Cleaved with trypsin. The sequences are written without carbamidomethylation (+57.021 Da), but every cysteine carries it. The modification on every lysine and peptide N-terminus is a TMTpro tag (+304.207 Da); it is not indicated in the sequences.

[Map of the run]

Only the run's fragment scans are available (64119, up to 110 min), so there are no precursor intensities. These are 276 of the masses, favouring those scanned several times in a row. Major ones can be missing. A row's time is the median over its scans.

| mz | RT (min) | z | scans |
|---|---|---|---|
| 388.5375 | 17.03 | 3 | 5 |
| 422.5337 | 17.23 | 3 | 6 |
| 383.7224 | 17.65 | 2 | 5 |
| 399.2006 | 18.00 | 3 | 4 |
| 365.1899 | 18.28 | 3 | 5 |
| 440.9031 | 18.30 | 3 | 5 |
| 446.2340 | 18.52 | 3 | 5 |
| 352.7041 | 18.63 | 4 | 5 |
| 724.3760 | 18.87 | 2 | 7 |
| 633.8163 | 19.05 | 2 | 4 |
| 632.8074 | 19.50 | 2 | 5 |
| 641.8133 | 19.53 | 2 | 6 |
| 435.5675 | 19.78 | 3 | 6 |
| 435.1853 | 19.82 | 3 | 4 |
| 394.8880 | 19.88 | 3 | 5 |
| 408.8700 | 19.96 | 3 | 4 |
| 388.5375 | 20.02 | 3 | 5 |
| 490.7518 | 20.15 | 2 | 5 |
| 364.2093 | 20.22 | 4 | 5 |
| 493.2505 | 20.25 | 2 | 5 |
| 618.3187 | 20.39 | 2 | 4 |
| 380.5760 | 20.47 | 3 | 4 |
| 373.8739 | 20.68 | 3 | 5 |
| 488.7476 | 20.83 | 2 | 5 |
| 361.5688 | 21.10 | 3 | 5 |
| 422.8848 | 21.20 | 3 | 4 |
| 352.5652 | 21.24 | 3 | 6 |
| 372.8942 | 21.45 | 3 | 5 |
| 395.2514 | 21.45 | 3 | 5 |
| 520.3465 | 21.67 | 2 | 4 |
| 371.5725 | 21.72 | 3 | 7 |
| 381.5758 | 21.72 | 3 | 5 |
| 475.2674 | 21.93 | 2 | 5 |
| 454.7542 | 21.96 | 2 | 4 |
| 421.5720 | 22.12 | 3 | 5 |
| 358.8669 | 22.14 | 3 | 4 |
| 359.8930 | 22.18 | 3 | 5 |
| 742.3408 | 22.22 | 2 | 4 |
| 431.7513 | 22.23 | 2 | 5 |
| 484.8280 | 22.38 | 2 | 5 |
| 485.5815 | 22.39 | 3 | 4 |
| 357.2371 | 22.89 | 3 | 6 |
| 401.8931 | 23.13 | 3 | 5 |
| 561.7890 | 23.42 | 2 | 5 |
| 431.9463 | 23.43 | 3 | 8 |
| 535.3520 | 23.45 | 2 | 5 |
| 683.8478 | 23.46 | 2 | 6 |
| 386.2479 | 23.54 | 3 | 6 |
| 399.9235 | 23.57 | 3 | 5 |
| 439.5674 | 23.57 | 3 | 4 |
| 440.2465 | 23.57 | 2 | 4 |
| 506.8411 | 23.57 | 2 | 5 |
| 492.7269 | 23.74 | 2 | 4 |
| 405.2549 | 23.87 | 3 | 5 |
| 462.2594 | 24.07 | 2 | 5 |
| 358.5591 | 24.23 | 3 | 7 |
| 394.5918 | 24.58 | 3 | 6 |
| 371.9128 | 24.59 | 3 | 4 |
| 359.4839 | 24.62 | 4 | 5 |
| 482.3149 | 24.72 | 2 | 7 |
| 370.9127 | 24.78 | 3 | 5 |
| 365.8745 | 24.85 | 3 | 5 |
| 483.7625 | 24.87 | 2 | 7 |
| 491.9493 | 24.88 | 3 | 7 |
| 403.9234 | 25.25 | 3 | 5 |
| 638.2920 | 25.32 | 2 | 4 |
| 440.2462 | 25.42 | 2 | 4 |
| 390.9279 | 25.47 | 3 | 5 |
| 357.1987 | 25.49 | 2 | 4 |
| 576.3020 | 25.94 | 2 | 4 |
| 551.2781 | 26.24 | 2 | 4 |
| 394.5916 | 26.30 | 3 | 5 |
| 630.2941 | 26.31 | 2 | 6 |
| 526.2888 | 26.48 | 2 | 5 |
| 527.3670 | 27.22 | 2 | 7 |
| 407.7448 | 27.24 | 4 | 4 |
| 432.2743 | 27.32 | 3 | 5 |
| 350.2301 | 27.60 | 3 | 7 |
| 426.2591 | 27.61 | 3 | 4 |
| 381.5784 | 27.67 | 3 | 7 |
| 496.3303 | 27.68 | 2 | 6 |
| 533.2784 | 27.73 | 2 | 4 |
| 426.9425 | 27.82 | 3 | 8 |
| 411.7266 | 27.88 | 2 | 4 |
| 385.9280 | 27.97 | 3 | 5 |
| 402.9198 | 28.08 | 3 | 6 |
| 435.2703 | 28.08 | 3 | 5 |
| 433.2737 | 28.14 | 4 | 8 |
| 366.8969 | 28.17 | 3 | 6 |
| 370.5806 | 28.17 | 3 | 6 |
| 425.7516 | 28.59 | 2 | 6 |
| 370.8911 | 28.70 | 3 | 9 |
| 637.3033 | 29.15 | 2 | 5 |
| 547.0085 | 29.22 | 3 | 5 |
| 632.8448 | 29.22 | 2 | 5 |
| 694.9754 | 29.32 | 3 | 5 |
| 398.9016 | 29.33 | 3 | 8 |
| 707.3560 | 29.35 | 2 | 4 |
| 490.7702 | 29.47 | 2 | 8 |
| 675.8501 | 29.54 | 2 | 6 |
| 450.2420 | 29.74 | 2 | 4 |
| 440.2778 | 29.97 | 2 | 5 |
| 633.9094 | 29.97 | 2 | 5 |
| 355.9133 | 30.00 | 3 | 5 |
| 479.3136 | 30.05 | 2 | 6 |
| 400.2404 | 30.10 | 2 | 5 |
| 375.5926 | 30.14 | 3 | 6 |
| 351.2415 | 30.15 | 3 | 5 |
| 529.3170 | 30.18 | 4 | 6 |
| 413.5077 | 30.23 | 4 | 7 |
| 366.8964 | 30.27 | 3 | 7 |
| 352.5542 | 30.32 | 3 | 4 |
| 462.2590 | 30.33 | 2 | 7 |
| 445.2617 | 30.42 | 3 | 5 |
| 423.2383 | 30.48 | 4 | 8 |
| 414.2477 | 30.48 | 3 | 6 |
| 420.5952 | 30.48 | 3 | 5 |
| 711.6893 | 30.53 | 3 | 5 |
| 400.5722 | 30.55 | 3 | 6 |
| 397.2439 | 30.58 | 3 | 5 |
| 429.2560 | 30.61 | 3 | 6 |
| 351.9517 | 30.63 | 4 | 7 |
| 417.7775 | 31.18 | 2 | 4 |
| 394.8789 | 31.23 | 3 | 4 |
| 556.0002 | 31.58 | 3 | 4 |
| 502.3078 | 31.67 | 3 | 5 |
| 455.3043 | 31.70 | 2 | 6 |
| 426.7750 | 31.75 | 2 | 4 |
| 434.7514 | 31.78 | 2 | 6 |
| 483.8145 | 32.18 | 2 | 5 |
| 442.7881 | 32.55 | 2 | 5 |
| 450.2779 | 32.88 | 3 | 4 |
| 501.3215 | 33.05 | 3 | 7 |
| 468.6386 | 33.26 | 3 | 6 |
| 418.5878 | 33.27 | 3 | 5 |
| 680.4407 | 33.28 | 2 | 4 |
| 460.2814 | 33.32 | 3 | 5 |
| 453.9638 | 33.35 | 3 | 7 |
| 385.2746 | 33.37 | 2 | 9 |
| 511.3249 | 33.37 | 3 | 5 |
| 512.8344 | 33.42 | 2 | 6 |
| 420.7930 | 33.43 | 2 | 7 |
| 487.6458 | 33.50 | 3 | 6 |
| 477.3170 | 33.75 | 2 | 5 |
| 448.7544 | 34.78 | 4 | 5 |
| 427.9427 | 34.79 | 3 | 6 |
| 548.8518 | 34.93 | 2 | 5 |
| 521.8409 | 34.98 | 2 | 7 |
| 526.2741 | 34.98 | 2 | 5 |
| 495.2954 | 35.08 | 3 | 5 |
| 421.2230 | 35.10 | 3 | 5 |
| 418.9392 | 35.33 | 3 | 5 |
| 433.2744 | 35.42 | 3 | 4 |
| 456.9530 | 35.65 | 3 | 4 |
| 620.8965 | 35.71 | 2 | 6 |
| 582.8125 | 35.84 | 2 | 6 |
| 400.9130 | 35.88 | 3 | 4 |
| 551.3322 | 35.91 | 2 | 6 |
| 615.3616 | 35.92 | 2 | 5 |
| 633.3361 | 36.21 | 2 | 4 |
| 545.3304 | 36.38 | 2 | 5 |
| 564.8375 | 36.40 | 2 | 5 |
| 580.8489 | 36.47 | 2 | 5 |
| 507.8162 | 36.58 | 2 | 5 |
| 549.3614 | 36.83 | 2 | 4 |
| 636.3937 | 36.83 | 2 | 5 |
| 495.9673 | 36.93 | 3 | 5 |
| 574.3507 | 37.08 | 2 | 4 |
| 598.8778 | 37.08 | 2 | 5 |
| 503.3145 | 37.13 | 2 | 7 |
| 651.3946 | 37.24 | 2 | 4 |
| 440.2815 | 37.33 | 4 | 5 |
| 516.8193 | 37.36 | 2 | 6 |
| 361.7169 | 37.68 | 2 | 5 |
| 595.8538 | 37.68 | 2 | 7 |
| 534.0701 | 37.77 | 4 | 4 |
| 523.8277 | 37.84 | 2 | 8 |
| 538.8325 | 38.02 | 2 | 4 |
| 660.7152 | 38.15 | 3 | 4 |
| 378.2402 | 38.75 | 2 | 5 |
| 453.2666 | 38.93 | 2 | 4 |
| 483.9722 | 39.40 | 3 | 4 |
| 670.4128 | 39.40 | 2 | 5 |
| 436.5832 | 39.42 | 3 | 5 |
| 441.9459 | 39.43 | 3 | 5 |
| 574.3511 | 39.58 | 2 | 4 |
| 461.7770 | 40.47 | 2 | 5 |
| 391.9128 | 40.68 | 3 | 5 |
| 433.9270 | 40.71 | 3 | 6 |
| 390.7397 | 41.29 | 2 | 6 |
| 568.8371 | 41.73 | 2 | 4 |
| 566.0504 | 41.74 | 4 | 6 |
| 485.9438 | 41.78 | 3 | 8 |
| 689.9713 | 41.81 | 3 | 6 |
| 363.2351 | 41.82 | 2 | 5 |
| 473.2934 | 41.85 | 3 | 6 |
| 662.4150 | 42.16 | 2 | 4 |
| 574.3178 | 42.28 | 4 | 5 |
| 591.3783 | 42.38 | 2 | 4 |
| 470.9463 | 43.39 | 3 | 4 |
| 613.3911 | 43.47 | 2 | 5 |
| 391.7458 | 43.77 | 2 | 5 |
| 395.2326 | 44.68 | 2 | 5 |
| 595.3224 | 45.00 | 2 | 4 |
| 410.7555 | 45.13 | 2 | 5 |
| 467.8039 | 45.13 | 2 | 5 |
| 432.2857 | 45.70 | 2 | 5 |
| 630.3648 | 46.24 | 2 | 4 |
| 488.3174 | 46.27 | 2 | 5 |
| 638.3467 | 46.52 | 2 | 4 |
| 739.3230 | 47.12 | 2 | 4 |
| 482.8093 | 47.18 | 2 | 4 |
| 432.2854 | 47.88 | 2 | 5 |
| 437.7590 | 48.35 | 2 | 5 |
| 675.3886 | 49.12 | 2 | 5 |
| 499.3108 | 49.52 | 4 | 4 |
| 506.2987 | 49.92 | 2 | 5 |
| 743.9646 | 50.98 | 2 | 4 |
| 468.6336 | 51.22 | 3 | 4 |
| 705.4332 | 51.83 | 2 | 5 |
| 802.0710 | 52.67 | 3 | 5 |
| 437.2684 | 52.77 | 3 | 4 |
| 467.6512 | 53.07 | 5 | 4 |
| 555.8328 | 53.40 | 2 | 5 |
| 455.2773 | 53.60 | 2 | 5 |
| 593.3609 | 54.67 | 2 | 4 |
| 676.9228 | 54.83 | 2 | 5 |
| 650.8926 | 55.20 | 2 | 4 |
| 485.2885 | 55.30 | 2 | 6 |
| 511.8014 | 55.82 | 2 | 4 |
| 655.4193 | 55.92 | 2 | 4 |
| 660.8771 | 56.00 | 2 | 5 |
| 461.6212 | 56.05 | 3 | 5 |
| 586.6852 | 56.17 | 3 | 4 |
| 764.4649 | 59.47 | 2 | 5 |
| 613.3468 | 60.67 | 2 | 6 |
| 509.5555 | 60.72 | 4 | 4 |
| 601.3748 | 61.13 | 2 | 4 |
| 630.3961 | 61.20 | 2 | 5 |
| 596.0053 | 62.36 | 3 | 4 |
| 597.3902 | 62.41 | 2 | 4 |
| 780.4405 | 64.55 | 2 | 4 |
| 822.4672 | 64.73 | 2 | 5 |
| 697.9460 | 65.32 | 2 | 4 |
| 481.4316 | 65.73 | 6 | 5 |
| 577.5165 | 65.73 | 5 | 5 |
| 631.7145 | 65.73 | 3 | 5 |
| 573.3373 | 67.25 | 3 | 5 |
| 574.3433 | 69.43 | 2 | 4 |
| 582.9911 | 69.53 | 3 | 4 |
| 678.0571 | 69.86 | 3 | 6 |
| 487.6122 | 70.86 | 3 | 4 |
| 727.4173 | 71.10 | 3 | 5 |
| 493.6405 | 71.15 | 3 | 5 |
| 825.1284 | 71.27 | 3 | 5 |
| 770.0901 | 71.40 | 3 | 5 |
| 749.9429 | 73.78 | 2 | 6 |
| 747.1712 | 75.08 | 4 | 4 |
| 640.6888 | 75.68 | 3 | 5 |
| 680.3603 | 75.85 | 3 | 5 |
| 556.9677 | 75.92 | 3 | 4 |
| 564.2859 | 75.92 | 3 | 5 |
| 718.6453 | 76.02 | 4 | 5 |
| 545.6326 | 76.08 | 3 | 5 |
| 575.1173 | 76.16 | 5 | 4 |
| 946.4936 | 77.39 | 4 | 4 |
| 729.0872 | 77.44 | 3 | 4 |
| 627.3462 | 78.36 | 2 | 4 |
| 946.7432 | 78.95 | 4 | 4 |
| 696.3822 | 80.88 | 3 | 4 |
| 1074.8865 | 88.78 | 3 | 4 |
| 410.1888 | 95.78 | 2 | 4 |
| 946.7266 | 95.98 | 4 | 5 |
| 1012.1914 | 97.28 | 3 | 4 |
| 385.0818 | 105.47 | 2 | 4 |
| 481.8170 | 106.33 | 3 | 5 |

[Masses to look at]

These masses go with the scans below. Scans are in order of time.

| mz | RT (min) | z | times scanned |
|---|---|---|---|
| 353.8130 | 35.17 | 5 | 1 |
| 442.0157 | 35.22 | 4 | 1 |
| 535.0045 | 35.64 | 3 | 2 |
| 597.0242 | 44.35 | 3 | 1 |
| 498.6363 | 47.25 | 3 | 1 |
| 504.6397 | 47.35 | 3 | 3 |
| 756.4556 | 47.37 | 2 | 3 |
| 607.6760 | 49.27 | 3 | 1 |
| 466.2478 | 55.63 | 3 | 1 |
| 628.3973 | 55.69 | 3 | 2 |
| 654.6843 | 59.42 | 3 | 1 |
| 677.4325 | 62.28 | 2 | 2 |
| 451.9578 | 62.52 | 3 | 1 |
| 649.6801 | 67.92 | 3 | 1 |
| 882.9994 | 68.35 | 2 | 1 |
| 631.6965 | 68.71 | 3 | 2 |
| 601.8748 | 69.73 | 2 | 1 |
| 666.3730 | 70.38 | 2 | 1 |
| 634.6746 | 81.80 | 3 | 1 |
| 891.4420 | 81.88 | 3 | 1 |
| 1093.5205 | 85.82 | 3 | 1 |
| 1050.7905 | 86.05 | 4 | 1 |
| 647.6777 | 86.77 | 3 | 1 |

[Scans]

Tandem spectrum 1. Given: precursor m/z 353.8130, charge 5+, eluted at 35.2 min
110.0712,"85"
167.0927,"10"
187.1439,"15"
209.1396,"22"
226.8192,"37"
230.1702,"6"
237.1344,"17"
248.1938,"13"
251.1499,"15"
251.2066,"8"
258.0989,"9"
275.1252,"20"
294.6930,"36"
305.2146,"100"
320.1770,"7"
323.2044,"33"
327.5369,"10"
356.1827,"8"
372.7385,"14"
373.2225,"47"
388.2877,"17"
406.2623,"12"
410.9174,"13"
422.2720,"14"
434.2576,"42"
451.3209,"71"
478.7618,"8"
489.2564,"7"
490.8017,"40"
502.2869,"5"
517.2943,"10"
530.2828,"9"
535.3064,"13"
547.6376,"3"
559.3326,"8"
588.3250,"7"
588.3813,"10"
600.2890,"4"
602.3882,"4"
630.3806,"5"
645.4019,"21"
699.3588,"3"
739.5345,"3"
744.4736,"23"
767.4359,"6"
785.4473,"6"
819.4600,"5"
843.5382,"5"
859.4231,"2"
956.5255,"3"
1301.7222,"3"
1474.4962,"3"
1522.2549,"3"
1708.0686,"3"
Peptide: ETLHHVVGHK
Reliability: 99%
Competing matches: -
Fragment annotation: 110.0712: immonium H; 209.1396: int. HV-CO; 237.1344: int. HV; 251.1499: int. LH; 275.1252: int. HH; 294.6930: y_2 2+; 305.2146: intact tag; 323.2044: y_3 2+; 327.5369: y_6 3+; 372.7385: y_4 2+; 373.2225: y_7 3+; 406.2623: a_1; 410.9174: y_8 3+; 422.2720: y_5 2+; 434.2576: b_1; 451.3209: y_1; 489.2564: int. TLHH; 490.8017: y_6 2+; 502.2869: b_6-H2O 2+; 517.2943: b_2-H2O; 535.3064: b_2; 559.3326: y_7 2+; 588.3813: y_2; 630.3806: b_3-H2O; 645.4019: y_3; 744.4736: y_4; 767.4359: b_4-H2O; 785.4473: b_4; 843.5382: y_5

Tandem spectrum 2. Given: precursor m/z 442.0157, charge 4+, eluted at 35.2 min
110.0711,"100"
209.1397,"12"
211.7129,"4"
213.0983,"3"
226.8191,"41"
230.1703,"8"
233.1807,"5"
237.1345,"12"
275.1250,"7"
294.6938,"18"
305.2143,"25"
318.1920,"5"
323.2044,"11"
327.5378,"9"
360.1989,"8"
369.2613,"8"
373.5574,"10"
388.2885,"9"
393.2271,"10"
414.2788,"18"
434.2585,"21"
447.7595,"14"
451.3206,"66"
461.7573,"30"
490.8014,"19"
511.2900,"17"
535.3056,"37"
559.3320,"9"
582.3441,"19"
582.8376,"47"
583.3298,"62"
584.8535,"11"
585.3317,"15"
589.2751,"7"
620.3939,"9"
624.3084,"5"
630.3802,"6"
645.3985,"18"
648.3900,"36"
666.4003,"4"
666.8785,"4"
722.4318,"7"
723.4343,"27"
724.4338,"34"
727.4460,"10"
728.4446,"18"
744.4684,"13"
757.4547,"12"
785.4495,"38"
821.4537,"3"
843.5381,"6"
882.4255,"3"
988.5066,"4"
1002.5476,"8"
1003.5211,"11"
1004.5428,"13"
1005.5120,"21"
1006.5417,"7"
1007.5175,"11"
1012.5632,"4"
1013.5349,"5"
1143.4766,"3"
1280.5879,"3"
The same neutral mass as scan 1, in a different charge state and at about the same time. Recurring here: that scan's y_2 2+, y_3, y_3 2+, y_4, y_5, y_6 2+, y_6 3+ and y_7 2+.
Peptide: ETLHHVVGHK
Reliability: 99%
Competing matches: -
Fragment annotation: 110.0711: immonium H; 209.1397: int. HV-CO; 237.1345: int. HV; 275.1250: int. HH; 294.6938: y_2 2+; 305.2143: intact tag; 323.2044: y_3 2+; 327.5378: y_6 3+; 393.2271: b_4 2+; 434.2585: b_1; 451.3206: y_1; 461.7573: b_5 2+; 490.8014: y_6 2+; 511.2900: b_6 2+; 535.3056: b_2; 559.3320: y_7 2+; 620.3939: a_3; 630.3802: b_3-H2O; 645.3985: y_3; 648.3900: b_3; 666.4003: y_9 2+; 727.4460: y_4-NH3; 744.4684: y_4; 757.4547: a_4; 785.4495: b_4; 843.5381: y_5

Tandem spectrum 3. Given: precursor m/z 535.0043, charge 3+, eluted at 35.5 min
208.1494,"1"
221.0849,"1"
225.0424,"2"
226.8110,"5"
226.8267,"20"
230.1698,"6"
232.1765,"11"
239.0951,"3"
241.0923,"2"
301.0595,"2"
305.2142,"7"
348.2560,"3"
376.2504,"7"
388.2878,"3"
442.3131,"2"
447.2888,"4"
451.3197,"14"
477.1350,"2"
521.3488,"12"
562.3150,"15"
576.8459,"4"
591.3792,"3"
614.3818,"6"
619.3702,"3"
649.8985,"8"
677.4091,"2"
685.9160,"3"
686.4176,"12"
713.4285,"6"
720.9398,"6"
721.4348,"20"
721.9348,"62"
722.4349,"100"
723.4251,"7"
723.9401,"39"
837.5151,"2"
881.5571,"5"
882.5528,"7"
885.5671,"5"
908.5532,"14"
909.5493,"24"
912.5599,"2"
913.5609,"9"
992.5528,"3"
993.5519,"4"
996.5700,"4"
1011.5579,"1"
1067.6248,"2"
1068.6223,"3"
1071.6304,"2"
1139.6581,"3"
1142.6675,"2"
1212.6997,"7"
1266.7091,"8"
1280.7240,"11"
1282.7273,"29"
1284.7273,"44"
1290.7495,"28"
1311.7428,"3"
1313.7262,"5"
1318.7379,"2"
Peptide: AADSAKK
Reliability: 90%
Competing matches: -
Fragment annotation: 305.2142: intact tag; 348.2560: a_1; 376.2504: b_1; 442.3131: y_2 2+; 447.2888: b_2; 451.3197: y_1; 521.3488: y_4 2+; 562.3150: b_3; 576.8459: b_6 2+; 614.3818: y_6 2+

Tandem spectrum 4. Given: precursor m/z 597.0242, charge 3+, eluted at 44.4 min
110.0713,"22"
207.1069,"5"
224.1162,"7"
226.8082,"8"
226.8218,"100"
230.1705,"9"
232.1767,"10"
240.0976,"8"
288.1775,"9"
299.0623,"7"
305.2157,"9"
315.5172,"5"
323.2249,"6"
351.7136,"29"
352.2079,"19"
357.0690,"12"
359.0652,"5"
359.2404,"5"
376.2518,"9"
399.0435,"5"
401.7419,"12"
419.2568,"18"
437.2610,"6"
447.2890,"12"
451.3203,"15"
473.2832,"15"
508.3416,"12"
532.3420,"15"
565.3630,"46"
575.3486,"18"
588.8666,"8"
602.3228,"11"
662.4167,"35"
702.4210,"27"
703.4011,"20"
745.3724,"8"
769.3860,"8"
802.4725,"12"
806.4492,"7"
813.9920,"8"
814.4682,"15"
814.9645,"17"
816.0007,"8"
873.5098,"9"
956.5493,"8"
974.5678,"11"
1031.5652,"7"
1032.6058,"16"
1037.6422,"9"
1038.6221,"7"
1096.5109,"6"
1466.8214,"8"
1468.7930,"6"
Peptide: AAQQVATLHGGK
Reliability: 99%
Competing matches: -
Fragment annotation: 110.0713: immonium H; 305.2157: intact tag; 351.7136: y_4 2+; 376.2518: b_1; 447.2890: b_2; 451.3203: y_1; 508.3416: y_2; 565.3630: y_3; 575.3486: b_3; 702.4210: y_4; 703.4011: b_4; 802.4725: b_5; 873.5098: b_6; 956.5493: b_7-H2O; 974.5678: b_7

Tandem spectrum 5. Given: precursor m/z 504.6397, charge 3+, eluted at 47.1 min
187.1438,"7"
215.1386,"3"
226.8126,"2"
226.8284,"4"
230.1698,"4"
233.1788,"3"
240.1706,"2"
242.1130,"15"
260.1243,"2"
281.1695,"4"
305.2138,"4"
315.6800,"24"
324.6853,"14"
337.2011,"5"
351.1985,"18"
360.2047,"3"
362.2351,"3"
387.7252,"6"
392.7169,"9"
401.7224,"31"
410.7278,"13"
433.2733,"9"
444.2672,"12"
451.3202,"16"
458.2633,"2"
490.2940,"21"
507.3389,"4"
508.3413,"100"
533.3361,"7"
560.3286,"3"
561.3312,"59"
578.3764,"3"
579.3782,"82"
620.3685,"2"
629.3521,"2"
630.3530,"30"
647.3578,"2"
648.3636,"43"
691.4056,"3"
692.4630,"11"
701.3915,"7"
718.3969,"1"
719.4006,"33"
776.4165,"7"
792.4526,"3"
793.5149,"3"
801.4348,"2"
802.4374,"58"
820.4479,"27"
Peptide: GAGASATLAGK
Reliability: 99%
Competing matches: -
Fragment annotation: 187.1438: int. TL-CO; 215.1386: int. TL; 242.1130: int. SAT-H2O; 260.1243: int. SAT; 305.2138: intact tag; 362.2351: b_1; 433.2733: b_2; 451.3202: y_1; 490.2940: b_3; 508.3413: y_2; 533.3361: a_4; 561.3312: b_4; 579.3782: y_3; 620.3685: a_5; 630.3530: b_5-H2O; 648.3636: b_5; 691.4056: a_6; 692.4630: y_4; 701.3915: b_6-H2O; 719.4006: b_6; 792.4526: a_7; 793.5149: y_5; 802.4374: b_7-H2O; 820.4479: b_7

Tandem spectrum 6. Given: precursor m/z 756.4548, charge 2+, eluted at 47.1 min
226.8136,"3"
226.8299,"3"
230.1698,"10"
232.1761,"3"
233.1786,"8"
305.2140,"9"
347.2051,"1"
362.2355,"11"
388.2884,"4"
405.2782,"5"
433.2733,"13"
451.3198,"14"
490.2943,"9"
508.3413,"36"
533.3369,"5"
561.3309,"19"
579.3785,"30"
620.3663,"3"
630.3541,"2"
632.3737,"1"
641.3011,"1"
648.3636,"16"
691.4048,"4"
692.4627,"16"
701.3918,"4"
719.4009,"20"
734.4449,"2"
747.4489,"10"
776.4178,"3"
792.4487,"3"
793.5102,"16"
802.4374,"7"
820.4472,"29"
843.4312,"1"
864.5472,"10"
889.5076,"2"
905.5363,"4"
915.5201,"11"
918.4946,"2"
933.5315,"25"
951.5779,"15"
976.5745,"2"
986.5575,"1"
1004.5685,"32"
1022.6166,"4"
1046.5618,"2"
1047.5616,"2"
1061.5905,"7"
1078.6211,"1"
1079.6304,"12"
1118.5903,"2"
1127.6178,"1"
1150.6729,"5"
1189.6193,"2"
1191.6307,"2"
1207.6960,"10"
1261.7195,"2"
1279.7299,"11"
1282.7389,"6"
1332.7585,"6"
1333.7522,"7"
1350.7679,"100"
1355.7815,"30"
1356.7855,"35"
Same neutral mass as scan 5, in a different charge state and at about the same time. The peaks in common include scan 5's b_5, b_6, b_7, y_1, y_2, y_3, y_4 and y_5.
Peptide: GAGASATLAGK
Reliability: 99%
Competing matches: -
Fragment annotation: 305.2140: intact tag; 362.2355: b_1; 405.2782: a_2; 433.2733: b_2; 451.3198: y_1; 490.2943: b_3; 508.3413: y_2; 533.3369: a_4; 561.3309: b_4; 579.3785: y_3; 620.3663: a_5; 630.3541: b_5-H2O; 648.3636: b_5; 691.4048: a_6; 692.4627: y_4; 701.3918: b_6-H2O; 719.4009: b_6; 747.4489: prec-H2O 2+; 792.4487: a_7; 793.5102: y_5; 802.4374: b_7-H2O; 820.4472: b_7; 864.5472: y_6; 905.5363: a_8; 915.5201: b_8-H2O; 933.5315: b_8; 951.5779: y_7; 976.5745: a_9; 986.5575: b_9-H2O; 1004.5685: b_9; 1022.6166: y_8; 1061.5905: b_10; 1079.6304: y_9; 1150.6729: y_10

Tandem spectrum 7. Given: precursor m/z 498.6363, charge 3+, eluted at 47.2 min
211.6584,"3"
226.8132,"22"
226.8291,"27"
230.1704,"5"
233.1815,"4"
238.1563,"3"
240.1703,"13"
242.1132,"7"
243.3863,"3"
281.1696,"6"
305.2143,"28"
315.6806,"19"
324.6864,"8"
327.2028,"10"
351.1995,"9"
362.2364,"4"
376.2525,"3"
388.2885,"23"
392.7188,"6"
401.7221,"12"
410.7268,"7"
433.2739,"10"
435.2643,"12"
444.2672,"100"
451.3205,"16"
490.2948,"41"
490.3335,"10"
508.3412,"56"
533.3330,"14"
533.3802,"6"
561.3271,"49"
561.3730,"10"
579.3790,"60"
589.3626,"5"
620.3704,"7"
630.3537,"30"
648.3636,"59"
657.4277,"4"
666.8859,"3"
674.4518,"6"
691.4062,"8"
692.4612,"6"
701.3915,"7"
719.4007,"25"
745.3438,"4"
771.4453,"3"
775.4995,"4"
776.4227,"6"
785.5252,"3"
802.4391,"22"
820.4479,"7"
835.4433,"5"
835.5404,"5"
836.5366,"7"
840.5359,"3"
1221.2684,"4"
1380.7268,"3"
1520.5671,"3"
Peptide: no peptide assigned

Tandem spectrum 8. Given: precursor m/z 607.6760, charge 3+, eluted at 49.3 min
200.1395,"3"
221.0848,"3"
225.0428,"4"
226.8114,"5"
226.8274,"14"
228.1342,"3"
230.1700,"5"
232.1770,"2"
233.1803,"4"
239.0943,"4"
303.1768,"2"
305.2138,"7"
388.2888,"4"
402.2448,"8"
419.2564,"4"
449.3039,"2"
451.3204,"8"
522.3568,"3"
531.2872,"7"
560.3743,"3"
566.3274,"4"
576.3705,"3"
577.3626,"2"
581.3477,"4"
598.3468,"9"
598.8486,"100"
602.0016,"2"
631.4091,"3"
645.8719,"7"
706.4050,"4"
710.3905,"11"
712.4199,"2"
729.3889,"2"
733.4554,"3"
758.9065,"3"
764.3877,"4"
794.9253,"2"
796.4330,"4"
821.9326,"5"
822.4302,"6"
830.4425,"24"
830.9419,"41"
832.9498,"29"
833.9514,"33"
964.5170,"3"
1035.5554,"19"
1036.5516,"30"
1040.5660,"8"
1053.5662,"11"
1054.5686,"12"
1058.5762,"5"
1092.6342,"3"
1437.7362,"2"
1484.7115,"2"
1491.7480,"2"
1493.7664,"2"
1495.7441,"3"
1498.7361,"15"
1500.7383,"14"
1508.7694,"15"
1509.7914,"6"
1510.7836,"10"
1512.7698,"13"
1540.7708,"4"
Peptide: NFYKEEVQR
Reliability: 90%
Competing matches: -
Fragment annotation: 303.1768: y_2; 305.2138: intact tag; 402.2448: y_3; 419.2564: b_1; 531.2872: y_4; 566.3274: b_2; 581.3477: b_4 2+; 602.0016: prec-NH3 3+; 645.8719: b_5 2+; 710.3905: b_6 2+; 729.3889: b_3; 1092.6342: y_6

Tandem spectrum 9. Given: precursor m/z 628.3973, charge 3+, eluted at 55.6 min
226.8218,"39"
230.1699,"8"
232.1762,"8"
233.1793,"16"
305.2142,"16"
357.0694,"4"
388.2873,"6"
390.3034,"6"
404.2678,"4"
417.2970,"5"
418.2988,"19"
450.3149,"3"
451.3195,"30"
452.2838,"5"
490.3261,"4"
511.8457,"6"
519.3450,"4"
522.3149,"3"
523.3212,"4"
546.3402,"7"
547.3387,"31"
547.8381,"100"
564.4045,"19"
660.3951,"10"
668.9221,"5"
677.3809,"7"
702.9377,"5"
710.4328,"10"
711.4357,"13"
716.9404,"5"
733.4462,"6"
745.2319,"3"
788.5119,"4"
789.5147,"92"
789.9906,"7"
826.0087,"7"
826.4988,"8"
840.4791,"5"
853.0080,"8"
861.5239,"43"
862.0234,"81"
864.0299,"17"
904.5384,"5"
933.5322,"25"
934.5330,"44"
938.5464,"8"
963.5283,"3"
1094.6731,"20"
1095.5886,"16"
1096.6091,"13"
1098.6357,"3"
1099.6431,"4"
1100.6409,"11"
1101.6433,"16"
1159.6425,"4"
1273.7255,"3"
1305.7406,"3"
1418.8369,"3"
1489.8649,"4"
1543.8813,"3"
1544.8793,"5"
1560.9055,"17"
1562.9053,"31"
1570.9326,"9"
Peptide: LEKDPQLK
Reliability: 99%
Competing matches: -
Fragment annotation: 305.2142: intact tag; 390.3034: a_1; 418.2988: b_1; 451.3195: y_1; 490.3261: b_3 2+; 519.3450: a_2; 547.3387: b_2; 547.8381: b_4 2+; 564.4045: y_2; 660.3951: b_6 2+; 668.9221: y_6 2+; 677.3809: int. EKD; 716.9404: b_7 2+; 733.4462: y_7 2+; 789.5147: y_4; 904.5384: y_5; 1094.6731: b_4

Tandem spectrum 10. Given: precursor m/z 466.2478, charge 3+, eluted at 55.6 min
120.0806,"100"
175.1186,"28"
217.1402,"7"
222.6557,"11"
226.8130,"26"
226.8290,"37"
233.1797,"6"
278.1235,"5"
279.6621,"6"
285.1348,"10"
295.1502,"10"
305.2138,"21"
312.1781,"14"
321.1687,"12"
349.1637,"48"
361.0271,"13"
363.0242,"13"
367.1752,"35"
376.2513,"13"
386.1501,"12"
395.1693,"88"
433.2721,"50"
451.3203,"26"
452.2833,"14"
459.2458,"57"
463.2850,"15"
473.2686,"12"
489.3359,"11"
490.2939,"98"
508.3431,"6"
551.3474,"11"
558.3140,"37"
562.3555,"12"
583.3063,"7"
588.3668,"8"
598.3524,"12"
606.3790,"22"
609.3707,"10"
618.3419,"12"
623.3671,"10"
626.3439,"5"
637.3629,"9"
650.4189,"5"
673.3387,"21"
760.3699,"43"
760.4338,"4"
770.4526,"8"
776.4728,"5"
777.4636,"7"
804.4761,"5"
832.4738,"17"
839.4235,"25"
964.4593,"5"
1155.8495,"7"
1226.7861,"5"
Peptide: QGFSDVFHR
Reliability: 99%
Competing matches: -
Fragment annotation: 120.0806: immonium F; 175.1186: y_1; 279.6621: y_4 2+; 285.1348: int. FH; 295.1502: y_2-NH3; 305.2138: intact tag; 312.1781: y_2; 433.2721: b_1; 459.2458: y_3; 473.2686: b_2-NH3; 490.2939: b_2; 558.3140: y_4; 609.3707: a_3; 637.3629: b_3; 673.3387: y_5; 760.3699: y_6; 839.4235: b_5; 964.4593: y_8

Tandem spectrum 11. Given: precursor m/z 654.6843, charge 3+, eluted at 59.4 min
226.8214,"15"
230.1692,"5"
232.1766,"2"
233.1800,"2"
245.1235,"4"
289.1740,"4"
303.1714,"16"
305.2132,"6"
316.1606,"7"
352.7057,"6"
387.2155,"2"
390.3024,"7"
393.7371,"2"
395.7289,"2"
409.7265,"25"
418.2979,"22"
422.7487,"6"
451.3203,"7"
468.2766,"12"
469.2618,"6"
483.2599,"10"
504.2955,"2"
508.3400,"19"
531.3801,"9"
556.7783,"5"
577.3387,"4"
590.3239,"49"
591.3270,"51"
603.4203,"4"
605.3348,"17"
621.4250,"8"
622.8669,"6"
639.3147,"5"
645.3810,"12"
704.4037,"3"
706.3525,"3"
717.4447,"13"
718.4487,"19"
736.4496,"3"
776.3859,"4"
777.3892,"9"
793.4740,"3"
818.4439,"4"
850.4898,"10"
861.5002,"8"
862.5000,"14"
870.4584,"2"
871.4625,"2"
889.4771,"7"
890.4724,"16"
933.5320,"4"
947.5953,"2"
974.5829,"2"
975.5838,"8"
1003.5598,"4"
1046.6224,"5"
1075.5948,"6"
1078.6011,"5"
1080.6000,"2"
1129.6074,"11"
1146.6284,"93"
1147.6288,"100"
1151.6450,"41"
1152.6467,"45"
Peptide: YHVNFM(+15.99)GGDLGK
Reliability: 99%
Competing matches: -
Fragment annotation: 303.1714: b_2 2+; 305.2132: intact tag; 352.7057: b_3 2+; 409.7265: b_4 2+; 451.3203: y_1; 468.2766: b_1; 483.2599: b_5 2+; 508.3400: y_2; 556.7783: b_6 2+; 577.3387: a_2; 605.3348: b_2; 621.4250: y_3; 704.4037: b_3; 736.4496: y_4; 793.4740: y_5; 818.4439: b_4; 850.4898: y_6; 933.5320: y_7-CH4SO; 1080.6000: y_8-CH4SO
Probable second peptide in the scan: LIADSGLASR, 2+, precursor 653.89. Ions: 531.3801: b_2; 590.3239: y_6; 717.4447: b_4; 776.3859: y_8; 861.5002: b_6; 889.4771: y_9; 974.5829: b_7

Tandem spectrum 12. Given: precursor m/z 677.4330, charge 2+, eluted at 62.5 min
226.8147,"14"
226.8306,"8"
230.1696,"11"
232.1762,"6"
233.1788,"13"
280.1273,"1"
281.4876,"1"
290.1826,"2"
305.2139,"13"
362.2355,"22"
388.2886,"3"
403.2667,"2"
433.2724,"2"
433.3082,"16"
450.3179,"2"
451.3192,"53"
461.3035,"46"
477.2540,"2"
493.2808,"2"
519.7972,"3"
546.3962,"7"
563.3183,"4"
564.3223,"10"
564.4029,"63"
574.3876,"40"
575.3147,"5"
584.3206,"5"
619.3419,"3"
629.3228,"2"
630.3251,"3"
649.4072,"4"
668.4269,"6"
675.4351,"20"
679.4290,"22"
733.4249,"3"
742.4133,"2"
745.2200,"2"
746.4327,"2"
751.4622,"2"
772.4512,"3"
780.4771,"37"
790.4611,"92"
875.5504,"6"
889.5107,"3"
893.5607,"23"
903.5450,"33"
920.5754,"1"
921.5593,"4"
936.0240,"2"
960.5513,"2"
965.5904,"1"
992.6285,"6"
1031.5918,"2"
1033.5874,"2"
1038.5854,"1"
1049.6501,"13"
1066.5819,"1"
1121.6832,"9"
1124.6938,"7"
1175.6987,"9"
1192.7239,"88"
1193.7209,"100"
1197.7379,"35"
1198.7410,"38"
Peptide: GVITDIK
Reliability: 99%
Competing matches: -
Fragment annotation: 305.2139: intact tag; 362.2355: b_1; 433.3082: a_2; 451.3192: y_1; 461.3035: b_2; 546.3962: a_3; 564.4029: y_2; 574.3876: b_3; 668.4269: prec-H2O 2+; 675.4351: b_4; 679.4290: y_3; 772.4512: b_5-H2O; 780.4771: y_4; 790.4611: b_5; 875.5504: y_5-H2O; 893.5607: y_5; 903.5450: b_6; 992.6285: y_6

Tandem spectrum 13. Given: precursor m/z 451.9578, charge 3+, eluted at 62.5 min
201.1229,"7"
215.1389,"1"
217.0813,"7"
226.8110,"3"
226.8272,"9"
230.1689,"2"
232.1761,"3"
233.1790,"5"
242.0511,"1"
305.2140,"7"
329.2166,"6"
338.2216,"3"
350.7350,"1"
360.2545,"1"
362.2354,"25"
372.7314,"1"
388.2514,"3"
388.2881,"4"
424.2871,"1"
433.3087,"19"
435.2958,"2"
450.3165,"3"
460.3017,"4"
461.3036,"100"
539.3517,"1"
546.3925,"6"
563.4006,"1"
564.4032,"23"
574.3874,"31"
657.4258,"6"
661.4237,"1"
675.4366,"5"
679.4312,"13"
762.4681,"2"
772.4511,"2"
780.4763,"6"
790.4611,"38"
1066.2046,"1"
The same neutral mass as scan 12, in a different charge state and at about the same time. The peaks in common include that scan's b_1, b_2, b_3, b_4, b_5, y_2, y_3 and y_4.
Peptide: GVITDIK
Reliability: 99%
Competing matches: -
Fragment annotation: 215.1389: int. IT; 217.0813: int. TD; 305.2140: intact tag; 362.2354: b_1; 433.3087: a_2; 461.3036: b_2; 546.3925: a_3; 564.4032: y_2; 574.3874: b_3; 657.4258: b_4-H2O; 661.4237: y_3-H2O; 675.4366: b_4; 679.4312: y_3; 762.4681: y_4-H2O; 772.4511: b_5-H2O; 780.4763: y_4; 790.4611: b_5

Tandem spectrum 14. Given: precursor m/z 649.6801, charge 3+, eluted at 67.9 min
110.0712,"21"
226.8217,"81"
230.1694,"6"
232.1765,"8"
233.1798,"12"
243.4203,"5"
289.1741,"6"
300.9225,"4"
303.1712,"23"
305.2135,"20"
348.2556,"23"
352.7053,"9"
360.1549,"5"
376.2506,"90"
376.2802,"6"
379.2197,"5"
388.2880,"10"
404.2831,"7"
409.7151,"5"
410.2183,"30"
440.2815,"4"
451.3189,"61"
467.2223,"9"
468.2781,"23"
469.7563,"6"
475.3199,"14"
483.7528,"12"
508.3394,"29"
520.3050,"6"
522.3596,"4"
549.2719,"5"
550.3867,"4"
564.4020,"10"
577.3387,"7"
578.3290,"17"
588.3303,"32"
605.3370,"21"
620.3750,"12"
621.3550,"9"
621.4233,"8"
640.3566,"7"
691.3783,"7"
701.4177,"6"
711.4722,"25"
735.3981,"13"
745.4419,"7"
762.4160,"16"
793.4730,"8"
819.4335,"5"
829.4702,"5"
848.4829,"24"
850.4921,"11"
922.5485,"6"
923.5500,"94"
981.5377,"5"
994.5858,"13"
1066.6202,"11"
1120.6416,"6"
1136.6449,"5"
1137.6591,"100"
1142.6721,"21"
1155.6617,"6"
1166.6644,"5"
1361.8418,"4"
Against scan 11, the neutral mass is about 15.01 Da lighter. Recurring here: that scan's b_2, b_2 2+, b_3 2+, y_1, y_2, y_3, y_5 and y_6. Shifted by that mass, divided by the ion's charge: scan 11's b_6 2+ to 549.2719.
Peptide: YHVN(+0.98)FMGGDLGK
Reliability: 99%
Competing matches: -
Fragment annotation: 110.0712: immonium H; 303.1712: b_2 2+; 305.2135: intact tag; 352.7053: b_3 2+; 410.2183: b_4 2+; 440.2815: a_1; 451.3189: y_1; 468.2781: b_1; 483.7528: b_5 2+; 508.3394: y_2; 549.2719: b_6 2+; 577.3387: a_2; 605.3370: b_2; 621.4233: y_3; 793.4730: y_5; 819.4335: b_4; 850.4921: y_6; 981.5377: y_7

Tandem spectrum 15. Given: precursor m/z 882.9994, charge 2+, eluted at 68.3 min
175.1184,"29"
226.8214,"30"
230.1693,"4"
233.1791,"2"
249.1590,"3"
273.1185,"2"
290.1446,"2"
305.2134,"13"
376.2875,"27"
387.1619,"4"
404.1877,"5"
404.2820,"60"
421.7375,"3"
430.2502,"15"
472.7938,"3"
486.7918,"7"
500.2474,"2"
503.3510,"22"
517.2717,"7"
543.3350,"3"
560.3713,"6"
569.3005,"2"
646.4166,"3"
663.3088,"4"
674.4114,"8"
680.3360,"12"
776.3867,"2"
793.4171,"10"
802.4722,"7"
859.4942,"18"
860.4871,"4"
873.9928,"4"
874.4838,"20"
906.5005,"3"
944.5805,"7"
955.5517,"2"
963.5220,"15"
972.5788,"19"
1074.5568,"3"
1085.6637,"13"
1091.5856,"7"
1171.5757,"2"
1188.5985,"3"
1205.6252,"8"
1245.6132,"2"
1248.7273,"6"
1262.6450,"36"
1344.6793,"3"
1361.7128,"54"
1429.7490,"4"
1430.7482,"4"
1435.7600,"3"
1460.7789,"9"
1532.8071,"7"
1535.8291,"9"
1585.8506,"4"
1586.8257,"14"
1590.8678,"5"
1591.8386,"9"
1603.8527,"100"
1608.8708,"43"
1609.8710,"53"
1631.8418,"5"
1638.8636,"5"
Peptide: VVGNQGIIYLNDR
Reliability: 99%
Competing matches: -
Fragment annotation: 175.1184: y_1; 273.1185: y_2-NH3; 290.1446: y_2; 305.2134: intact tag; 376.2875: a_1; 387.1619: y_3-NH3; 404.1877: y_3; 404.2820: b_1; 500.2474: y_4-NH3; 503.3510: b_2; 517.2717: y_4; 560.3713: b_3; 646.4166: a_4; 663.3088: y_5-NH3; 674.4114: b_4; 680.3360: y_5; 776.3867: y_6-NH3; 793.4171: y_6; 802.4722: b_5; 859.4942: b_6; 873.9928: prec-H2O 2+; 874.4838: prec-NH3 2+; 906.5005: y_7; 944.5805: a_7; 955.5517: b_7-NH3; 963.5220: y_8; 972.5788: b_7; 1074.5568: y_9-NH3; 1085.6637: b_8; 1091.5856: y_9; 1188.5985: y_10-NH3; 1205.6252: y_10; 1245.6132: y_11-NH3; 1248.7273: b_9; 1262.6450: y_11; 1344.6793: y_12-NH3; 1361.7128: y_12; 1590.8678: b_12

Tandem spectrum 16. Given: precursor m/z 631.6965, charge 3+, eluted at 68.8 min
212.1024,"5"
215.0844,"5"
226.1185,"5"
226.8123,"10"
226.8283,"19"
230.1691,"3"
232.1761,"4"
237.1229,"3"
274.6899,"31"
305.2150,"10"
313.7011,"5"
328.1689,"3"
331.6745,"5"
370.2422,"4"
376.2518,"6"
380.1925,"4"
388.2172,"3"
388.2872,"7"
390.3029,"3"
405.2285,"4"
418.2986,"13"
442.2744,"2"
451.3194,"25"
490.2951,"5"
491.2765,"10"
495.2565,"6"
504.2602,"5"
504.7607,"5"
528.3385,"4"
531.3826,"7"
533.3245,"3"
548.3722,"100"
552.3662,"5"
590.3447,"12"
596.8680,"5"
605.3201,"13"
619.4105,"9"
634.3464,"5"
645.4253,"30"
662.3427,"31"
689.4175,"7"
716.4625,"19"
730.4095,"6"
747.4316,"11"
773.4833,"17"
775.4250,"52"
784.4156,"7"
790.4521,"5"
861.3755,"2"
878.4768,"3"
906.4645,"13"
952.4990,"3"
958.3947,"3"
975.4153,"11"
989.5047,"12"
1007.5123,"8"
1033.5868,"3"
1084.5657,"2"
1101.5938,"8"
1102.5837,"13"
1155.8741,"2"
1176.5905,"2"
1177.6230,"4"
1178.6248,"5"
Peptide: ANN(+0.98)GLMTLGPAPK
Reliability: 80%
Competing matches: AN(+0.98)NGLMTLGPAPK 15%
The site of the modification is ambiguous.
Fragment annotation (best match): 226.1185: int. GPA; 274.6899: y_2 2+; 305.2150: intact tag; 376.2518: b_1; 451.3194: y_1; 490.2951: b_2; 548.3722: y_2; 605.3201: b_3; 619.4105: y_3; 634.3464: a_4; 662.3427: b_4; 716.4625: y_4; 747.4316: a_5; 773.4833: y_5; 775.4250: b_5; 878.4768: a_6; 906.4645: b_6; 989.5047: b_7-H2O; 1007.5123: b_7; 1102.5837: b_8-H2O; 1177.6230: b_9; 1178.6248: b_9 isotope

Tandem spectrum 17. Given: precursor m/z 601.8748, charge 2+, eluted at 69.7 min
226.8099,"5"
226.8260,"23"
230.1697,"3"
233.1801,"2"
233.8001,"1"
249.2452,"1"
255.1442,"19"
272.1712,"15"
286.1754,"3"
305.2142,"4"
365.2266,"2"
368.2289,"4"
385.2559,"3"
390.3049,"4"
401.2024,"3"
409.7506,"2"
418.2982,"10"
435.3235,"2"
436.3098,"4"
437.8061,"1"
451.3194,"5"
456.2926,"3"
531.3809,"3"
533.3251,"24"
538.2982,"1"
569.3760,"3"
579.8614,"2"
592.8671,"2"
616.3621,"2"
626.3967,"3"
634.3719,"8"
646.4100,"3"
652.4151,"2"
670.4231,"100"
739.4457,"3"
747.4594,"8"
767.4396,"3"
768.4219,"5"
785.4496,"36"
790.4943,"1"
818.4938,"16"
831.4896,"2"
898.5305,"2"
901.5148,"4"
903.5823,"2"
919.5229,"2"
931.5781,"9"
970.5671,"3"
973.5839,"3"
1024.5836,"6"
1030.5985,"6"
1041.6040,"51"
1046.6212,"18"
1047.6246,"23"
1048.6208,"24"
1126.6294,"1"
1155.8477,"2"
Peptide: LN(+0.98)TLALPR
Reliability: 99%
Competing matches: -
Fragment annotation: 255.1442: y_2-NH3; 272.1712: y_2; 286.1754: int. TLA; 305.2142: intact tag; 368.2289: y_3-NH3; 385.2559: y_3; 390.3049: a_1; 401.2024: int. N(+0.98)TLA; 418.2982: b_1; 456.2926: y_4; 533.3251: b_2; 569.3760: y_5; 592.8671: prec-H2O 2+; 616.3621: b_3-H2O; 634.3719: b_3; 652.4151: y_6-H2O; 670.4231: y_6; 747.4594: b_4; 767.4396: y_7-H2O; 768.4219: y_7-NH3; 785.4496: y_7; 790.4943: a_5; 818.4938: b_5; 903.5823: a_6; 931.5781: b_6

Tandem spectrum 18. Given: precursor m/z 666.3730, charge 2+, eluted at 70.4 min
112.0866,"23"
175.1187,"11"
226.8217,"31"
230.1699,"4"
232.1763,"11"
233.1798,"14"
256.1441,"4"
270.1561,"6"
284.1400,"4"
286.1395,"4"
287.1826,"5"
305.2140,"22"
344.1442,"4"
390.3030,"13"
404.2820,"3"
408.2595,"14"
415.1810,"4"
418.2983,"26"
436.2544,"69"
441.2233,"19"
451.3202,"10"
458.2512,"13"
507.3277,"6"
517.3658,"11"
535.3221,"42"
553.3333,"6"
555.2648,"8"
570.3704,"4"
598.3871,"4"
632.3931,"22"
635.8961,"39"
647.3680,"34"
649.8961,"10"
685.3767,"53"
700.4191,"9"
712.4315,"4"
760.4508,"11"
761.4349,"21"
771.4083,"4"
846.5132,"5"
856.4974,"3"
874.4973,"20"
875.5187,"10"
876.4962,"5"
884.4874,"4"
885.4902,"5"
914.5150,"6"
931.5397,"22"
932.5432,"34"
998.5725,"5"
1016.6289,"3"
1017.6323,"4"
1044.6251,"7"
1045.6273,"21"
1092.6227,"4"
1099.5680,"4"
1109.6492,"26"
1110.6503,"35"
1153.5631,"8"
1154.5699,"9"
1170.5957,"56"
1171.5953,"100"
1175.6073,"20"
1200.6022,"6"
Peptide: GGLDINPWR
Reliability: 98%
Competing matches: -
Fragment annotation: 112.0866: immonium R-NH3; 175.1187: y_1; 305.2140: intact tag; 441.2233: y_3-NH3; 458.2512: y_3; 555.2648: y_4-NH3; 647.3680: b_4; 685.3767: y_5; 760.4508: b_5; 874.4973: b_6

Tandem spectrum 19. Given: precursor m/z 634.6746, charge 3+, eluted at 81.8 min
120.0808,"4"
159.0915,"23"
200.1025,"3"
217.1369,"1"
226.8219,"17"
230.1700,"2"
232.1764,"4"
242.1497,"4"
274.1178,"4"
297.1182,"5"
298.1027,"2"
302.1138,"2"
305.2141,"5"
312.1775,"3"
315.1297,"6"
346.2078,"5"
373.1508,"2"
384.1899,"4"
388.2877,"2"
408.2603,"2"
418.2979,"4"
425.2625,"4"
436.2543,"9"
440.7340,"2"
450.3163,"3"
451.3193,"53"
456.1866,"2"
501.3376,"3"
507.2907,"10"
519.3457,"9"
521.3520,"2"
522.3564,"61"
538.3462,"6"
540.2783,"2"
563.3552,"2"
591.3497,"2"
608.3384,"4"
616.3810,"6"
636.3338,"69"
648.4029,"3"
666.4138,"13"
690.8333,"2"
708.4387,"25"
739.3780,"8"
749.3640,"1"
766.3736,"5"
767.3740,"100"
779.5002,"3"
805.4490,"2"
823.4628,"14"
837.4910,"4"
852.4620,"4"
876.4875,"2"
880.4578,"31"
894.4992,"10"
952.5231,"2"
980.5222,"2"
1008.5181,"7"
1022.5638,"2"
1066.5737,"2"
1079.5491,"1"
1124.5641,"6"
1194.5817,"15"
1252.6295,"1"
Peptide: MAEMIQADWAK
Reliability: 99%
Competing matches: -
Fragment annotation: 159.0915: immonium W; 200.1025: int. QA; 242.1497: int. IQ; 274.1178: int. DW-CO; 302.1138: int. DW; 305.2141: intact tag; 315.1297: int. QAD; 346.2078: y_3-NH3 2+; 373.1508: int. ADW; 408.2603: a_1; 436.2543: b_1; 451.3193: y_1; 507.2907: b_2; 522.3564: y_2; 608.3384: a_3; 636.3338: b_3; 708.4387: y_3; 739.3780: a_4; 749.3640: b_4-H2O; 767.3740: b_4; 805.4490: y_4-H2O; 823.4628: y_4; 852.4620: a_5; 876.4875: y_5-H2O; 880.4578: b_5; 894.4992: y_5; 980.5222: a_6; 1008.5181: b_6; 1022.5638: y_6; 1079.5491: b_7; 1194.5817: b_8
Probable second peptide in the scan: ITFIDGDEGILLHR, 3+, precursor 635.02. Ions: 312.1775: y_2; 425.2625: y_3; 519.3457: b_2; 538.3462: y_4; 666.4138: b_3; 779.5002: b_4; 837.4910: y_7; 952.5231: y_8; 1066.5737: b_7; 1124.5641: y_10; 1252.6295: b_9

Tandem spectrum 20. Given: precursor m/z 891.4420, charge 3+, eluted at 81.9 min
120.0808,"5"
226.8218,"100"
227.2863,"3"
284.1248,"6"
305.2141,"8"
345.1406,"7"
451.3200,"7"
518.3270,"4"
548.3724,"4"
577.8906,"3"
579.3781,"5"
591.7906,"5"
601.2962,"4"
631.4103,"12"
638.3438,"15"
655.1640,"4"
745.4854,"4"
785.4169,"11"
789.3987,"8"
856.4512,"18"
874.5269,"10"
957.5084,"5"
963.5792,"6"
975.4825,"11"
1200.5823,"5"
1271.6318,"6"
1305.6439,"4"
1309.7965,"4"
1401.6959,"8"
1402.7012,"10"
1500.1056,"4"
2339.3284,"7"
Peptide: FADFATQDAPTEVWGTHFTAR
Reliability: 90%
Competing matches: -
Fragment annotation: 120.0808: immonium F; 284.1248: int. DAP; 305.2141: intact tag; 345.1406: int. TQD; 638.3438: b_3; 785.4169: b_4; 789.3987: y_7; 856.4512: b_5; 957.5084: b_6; 975.4825: y_8; 1200.5823: b_8; 1271.6318: b_9; 1401.6959: y_12; 1402.7012: y_12 isotope

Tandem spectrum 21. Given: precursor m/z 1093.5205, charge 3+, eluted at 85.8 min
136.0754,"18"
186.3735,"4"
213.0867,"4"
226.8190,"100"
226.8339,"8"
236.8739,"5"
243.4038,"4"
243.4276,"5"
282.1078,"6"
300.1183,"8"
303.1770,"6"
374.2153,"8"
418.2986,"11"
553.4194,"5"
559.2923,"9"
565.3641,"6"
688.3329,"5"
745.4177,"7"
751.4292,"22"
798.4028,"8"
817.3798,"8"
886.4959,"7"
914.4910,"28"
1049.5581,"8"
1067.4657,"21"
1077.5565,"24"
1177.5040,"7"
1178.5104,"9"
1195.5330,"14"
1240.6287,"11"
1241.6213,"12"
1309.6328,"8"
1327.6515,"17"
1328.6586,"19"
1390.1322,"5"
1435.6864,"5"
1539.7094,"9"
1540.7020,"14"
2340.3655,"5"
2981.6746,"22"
Peptide: LFGEYYYSPDSLSSGIQSYEEANAGAR
Reliability: 99%
Competing matches: -
Fragment annotation: 136.0754: immonium Y; 213.0867: int. PD; 282.1078: int. SPD-H2O; 300.1183: int. SPD; 303.1770: y_3; 374.2153: y_4; 418.2986: b_1; 559.2923: y_6; 565.3641: b_2; 688.3329: y_7; 751.4292: b_4; 817.3798: y_8; 886.4959: a_5; 914.4910: b_5; 1049.5581: a_6; 1067.4657: y_10; 1077.5565: b_6; 1178.5104: y_11-NH3; 1195.5330: y_11; 1240.6287: b_7; 1241.6213: b_7 isotope; 1309.6328: b_8-H2O; 1327.6515: b_8; 1328.6586: b_8 isotope

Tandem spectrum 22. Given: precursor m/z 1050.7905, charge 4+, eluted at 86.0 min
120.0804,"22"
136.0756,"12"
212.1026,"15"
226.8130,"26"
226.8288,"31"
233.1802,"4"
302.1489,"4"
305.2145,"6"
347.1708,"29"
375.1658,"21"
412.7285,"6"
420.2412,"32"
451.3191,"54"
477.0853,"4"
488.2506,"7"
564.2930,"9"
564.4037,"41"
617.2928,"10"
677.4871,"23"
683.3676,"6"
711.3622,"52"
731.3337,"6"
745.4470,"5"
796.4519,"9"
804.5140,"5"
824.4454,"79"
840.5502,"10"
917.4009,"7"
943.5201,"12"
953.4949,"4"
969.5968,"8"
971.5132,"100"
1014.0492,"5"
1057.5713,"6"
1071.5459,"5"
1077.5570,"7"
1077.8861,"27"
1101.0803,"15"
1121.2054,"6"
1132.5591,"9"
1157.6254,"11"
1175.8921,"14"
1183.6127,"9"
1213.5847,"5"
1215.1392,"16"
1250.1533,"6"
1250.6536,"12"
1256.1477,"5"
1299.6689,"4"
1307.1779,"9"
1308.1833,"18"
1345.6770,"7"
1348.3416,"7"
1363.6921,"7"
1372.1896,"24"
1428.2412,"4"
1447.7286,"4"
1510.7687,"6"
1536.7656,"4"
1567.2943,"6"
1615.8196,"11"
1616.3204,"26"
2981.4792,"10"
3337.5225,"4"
Peptide: N(+0.98)GSFLFPGGYIENADLSSYRPITSHSDEYLIK
Reliability: 90%
Competing matches: -
Fragment annotation: 120.0804: immonium F; 136.0756: immonium Y; 212.1026: int. PGG; 302.1489: int. FPG; 305.2145: intact tag; 375.1658: int. PGGY; 420.2412: b_1; 451.3191: y_1; 488.2506: int. PGGYI; 564.2930: b_3; 564.4037: y_2; 617.2928: int. PGGYIE; 677.4871: y_3; 683.3676: a_4; 711.3622: b_4; 796.4519: a_5; 824.4454: b_5; 840.5502: y_4; 943.5201: a_6; 953.4949: b_6-H2O; 969.5968: y_5; 971.5132: b_6; 1250.1533: y_19 2+; 1250.6536: y_19 2+ isotope; 1307.1779: y_20 2+; 1345.6770: b_10; 1428.2412: y_22 2+

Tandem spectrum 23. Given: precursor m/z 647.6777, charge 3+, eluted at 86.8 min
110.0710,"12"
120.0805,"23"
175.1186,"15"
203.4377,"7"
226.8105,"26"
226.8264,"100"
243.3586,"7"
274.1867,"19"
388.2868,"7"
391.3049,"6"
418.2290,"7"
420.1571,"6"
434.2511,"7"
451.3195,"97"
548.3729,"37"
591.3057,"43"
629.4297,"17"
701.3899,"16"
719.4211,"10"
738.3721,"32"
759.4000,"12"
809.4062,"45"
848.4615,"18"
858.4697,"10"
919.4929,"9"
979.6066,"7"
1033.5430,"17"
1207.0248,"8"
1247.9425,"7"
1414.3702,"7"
Peptide: NGDFAVNAFNLIADR
Reliability: 99%
Competing matches: -
Fragment annotation: 120.0805: immonium F; 175.1186: y_1; 591.3057: b_3; 701.3899: y_6; 738.3721: b_4; 809.4062: b_5; 848.4615: y_7; 919.4929: y_8; 1033.5430: y_9

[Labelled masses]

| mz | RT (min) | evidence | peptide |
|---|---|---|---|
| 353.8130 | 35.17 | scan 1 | ETLHHVVGHK |
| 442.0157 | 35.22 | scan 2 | ETLHHVVGHK |
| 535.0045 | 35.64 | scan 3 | AADSAKK |
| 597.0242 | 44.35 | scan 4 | AAQQVATLHGGK |
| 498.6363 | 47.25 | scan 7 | unassigned |
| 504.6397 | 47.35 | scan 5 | GAGASATLAGK |
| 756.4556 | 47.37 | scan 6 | GAGASATLAGK |
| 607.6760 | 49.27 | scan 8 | NFYKEEVQR |
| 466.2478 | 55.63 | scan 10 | QGFSDVFHR |
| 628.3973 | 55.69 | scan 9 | LEKDPQLK |
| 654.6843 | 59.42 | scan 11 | YHVNFM(+15.99)GGDLGK |
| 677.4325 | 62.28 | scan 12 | GVITDIK |
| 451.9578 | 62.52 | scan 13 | GVITDIK |
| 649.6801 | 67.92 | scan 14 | YHVN(+0.98)FMGGDLGK |
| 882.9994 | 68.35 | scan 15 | VVGNQGIIYLNDR |
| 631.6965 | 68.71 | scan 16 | ANN(+0.98)GLMTLGPAPK (site uncertain) |
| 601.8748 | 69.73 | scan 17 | LN(+0.98)TLALPR |
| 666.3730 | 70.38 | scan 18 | GGLDINPWR |
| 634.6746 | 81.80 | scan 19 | MAEMIQADWAK |
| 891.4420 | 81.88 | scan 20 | FADFATQDAPTEVWGTHFTAR |
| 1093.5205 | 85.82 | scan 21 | LFGEYYYSPDSLSSGIQSYEEANAGAR |
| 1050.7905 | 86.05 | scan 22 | N(+0.98)GSFLFPGGYIENADLSSYRPITSHSDEYLIK |
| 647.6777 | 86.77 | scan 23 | NGDFAVNAFNLIADR |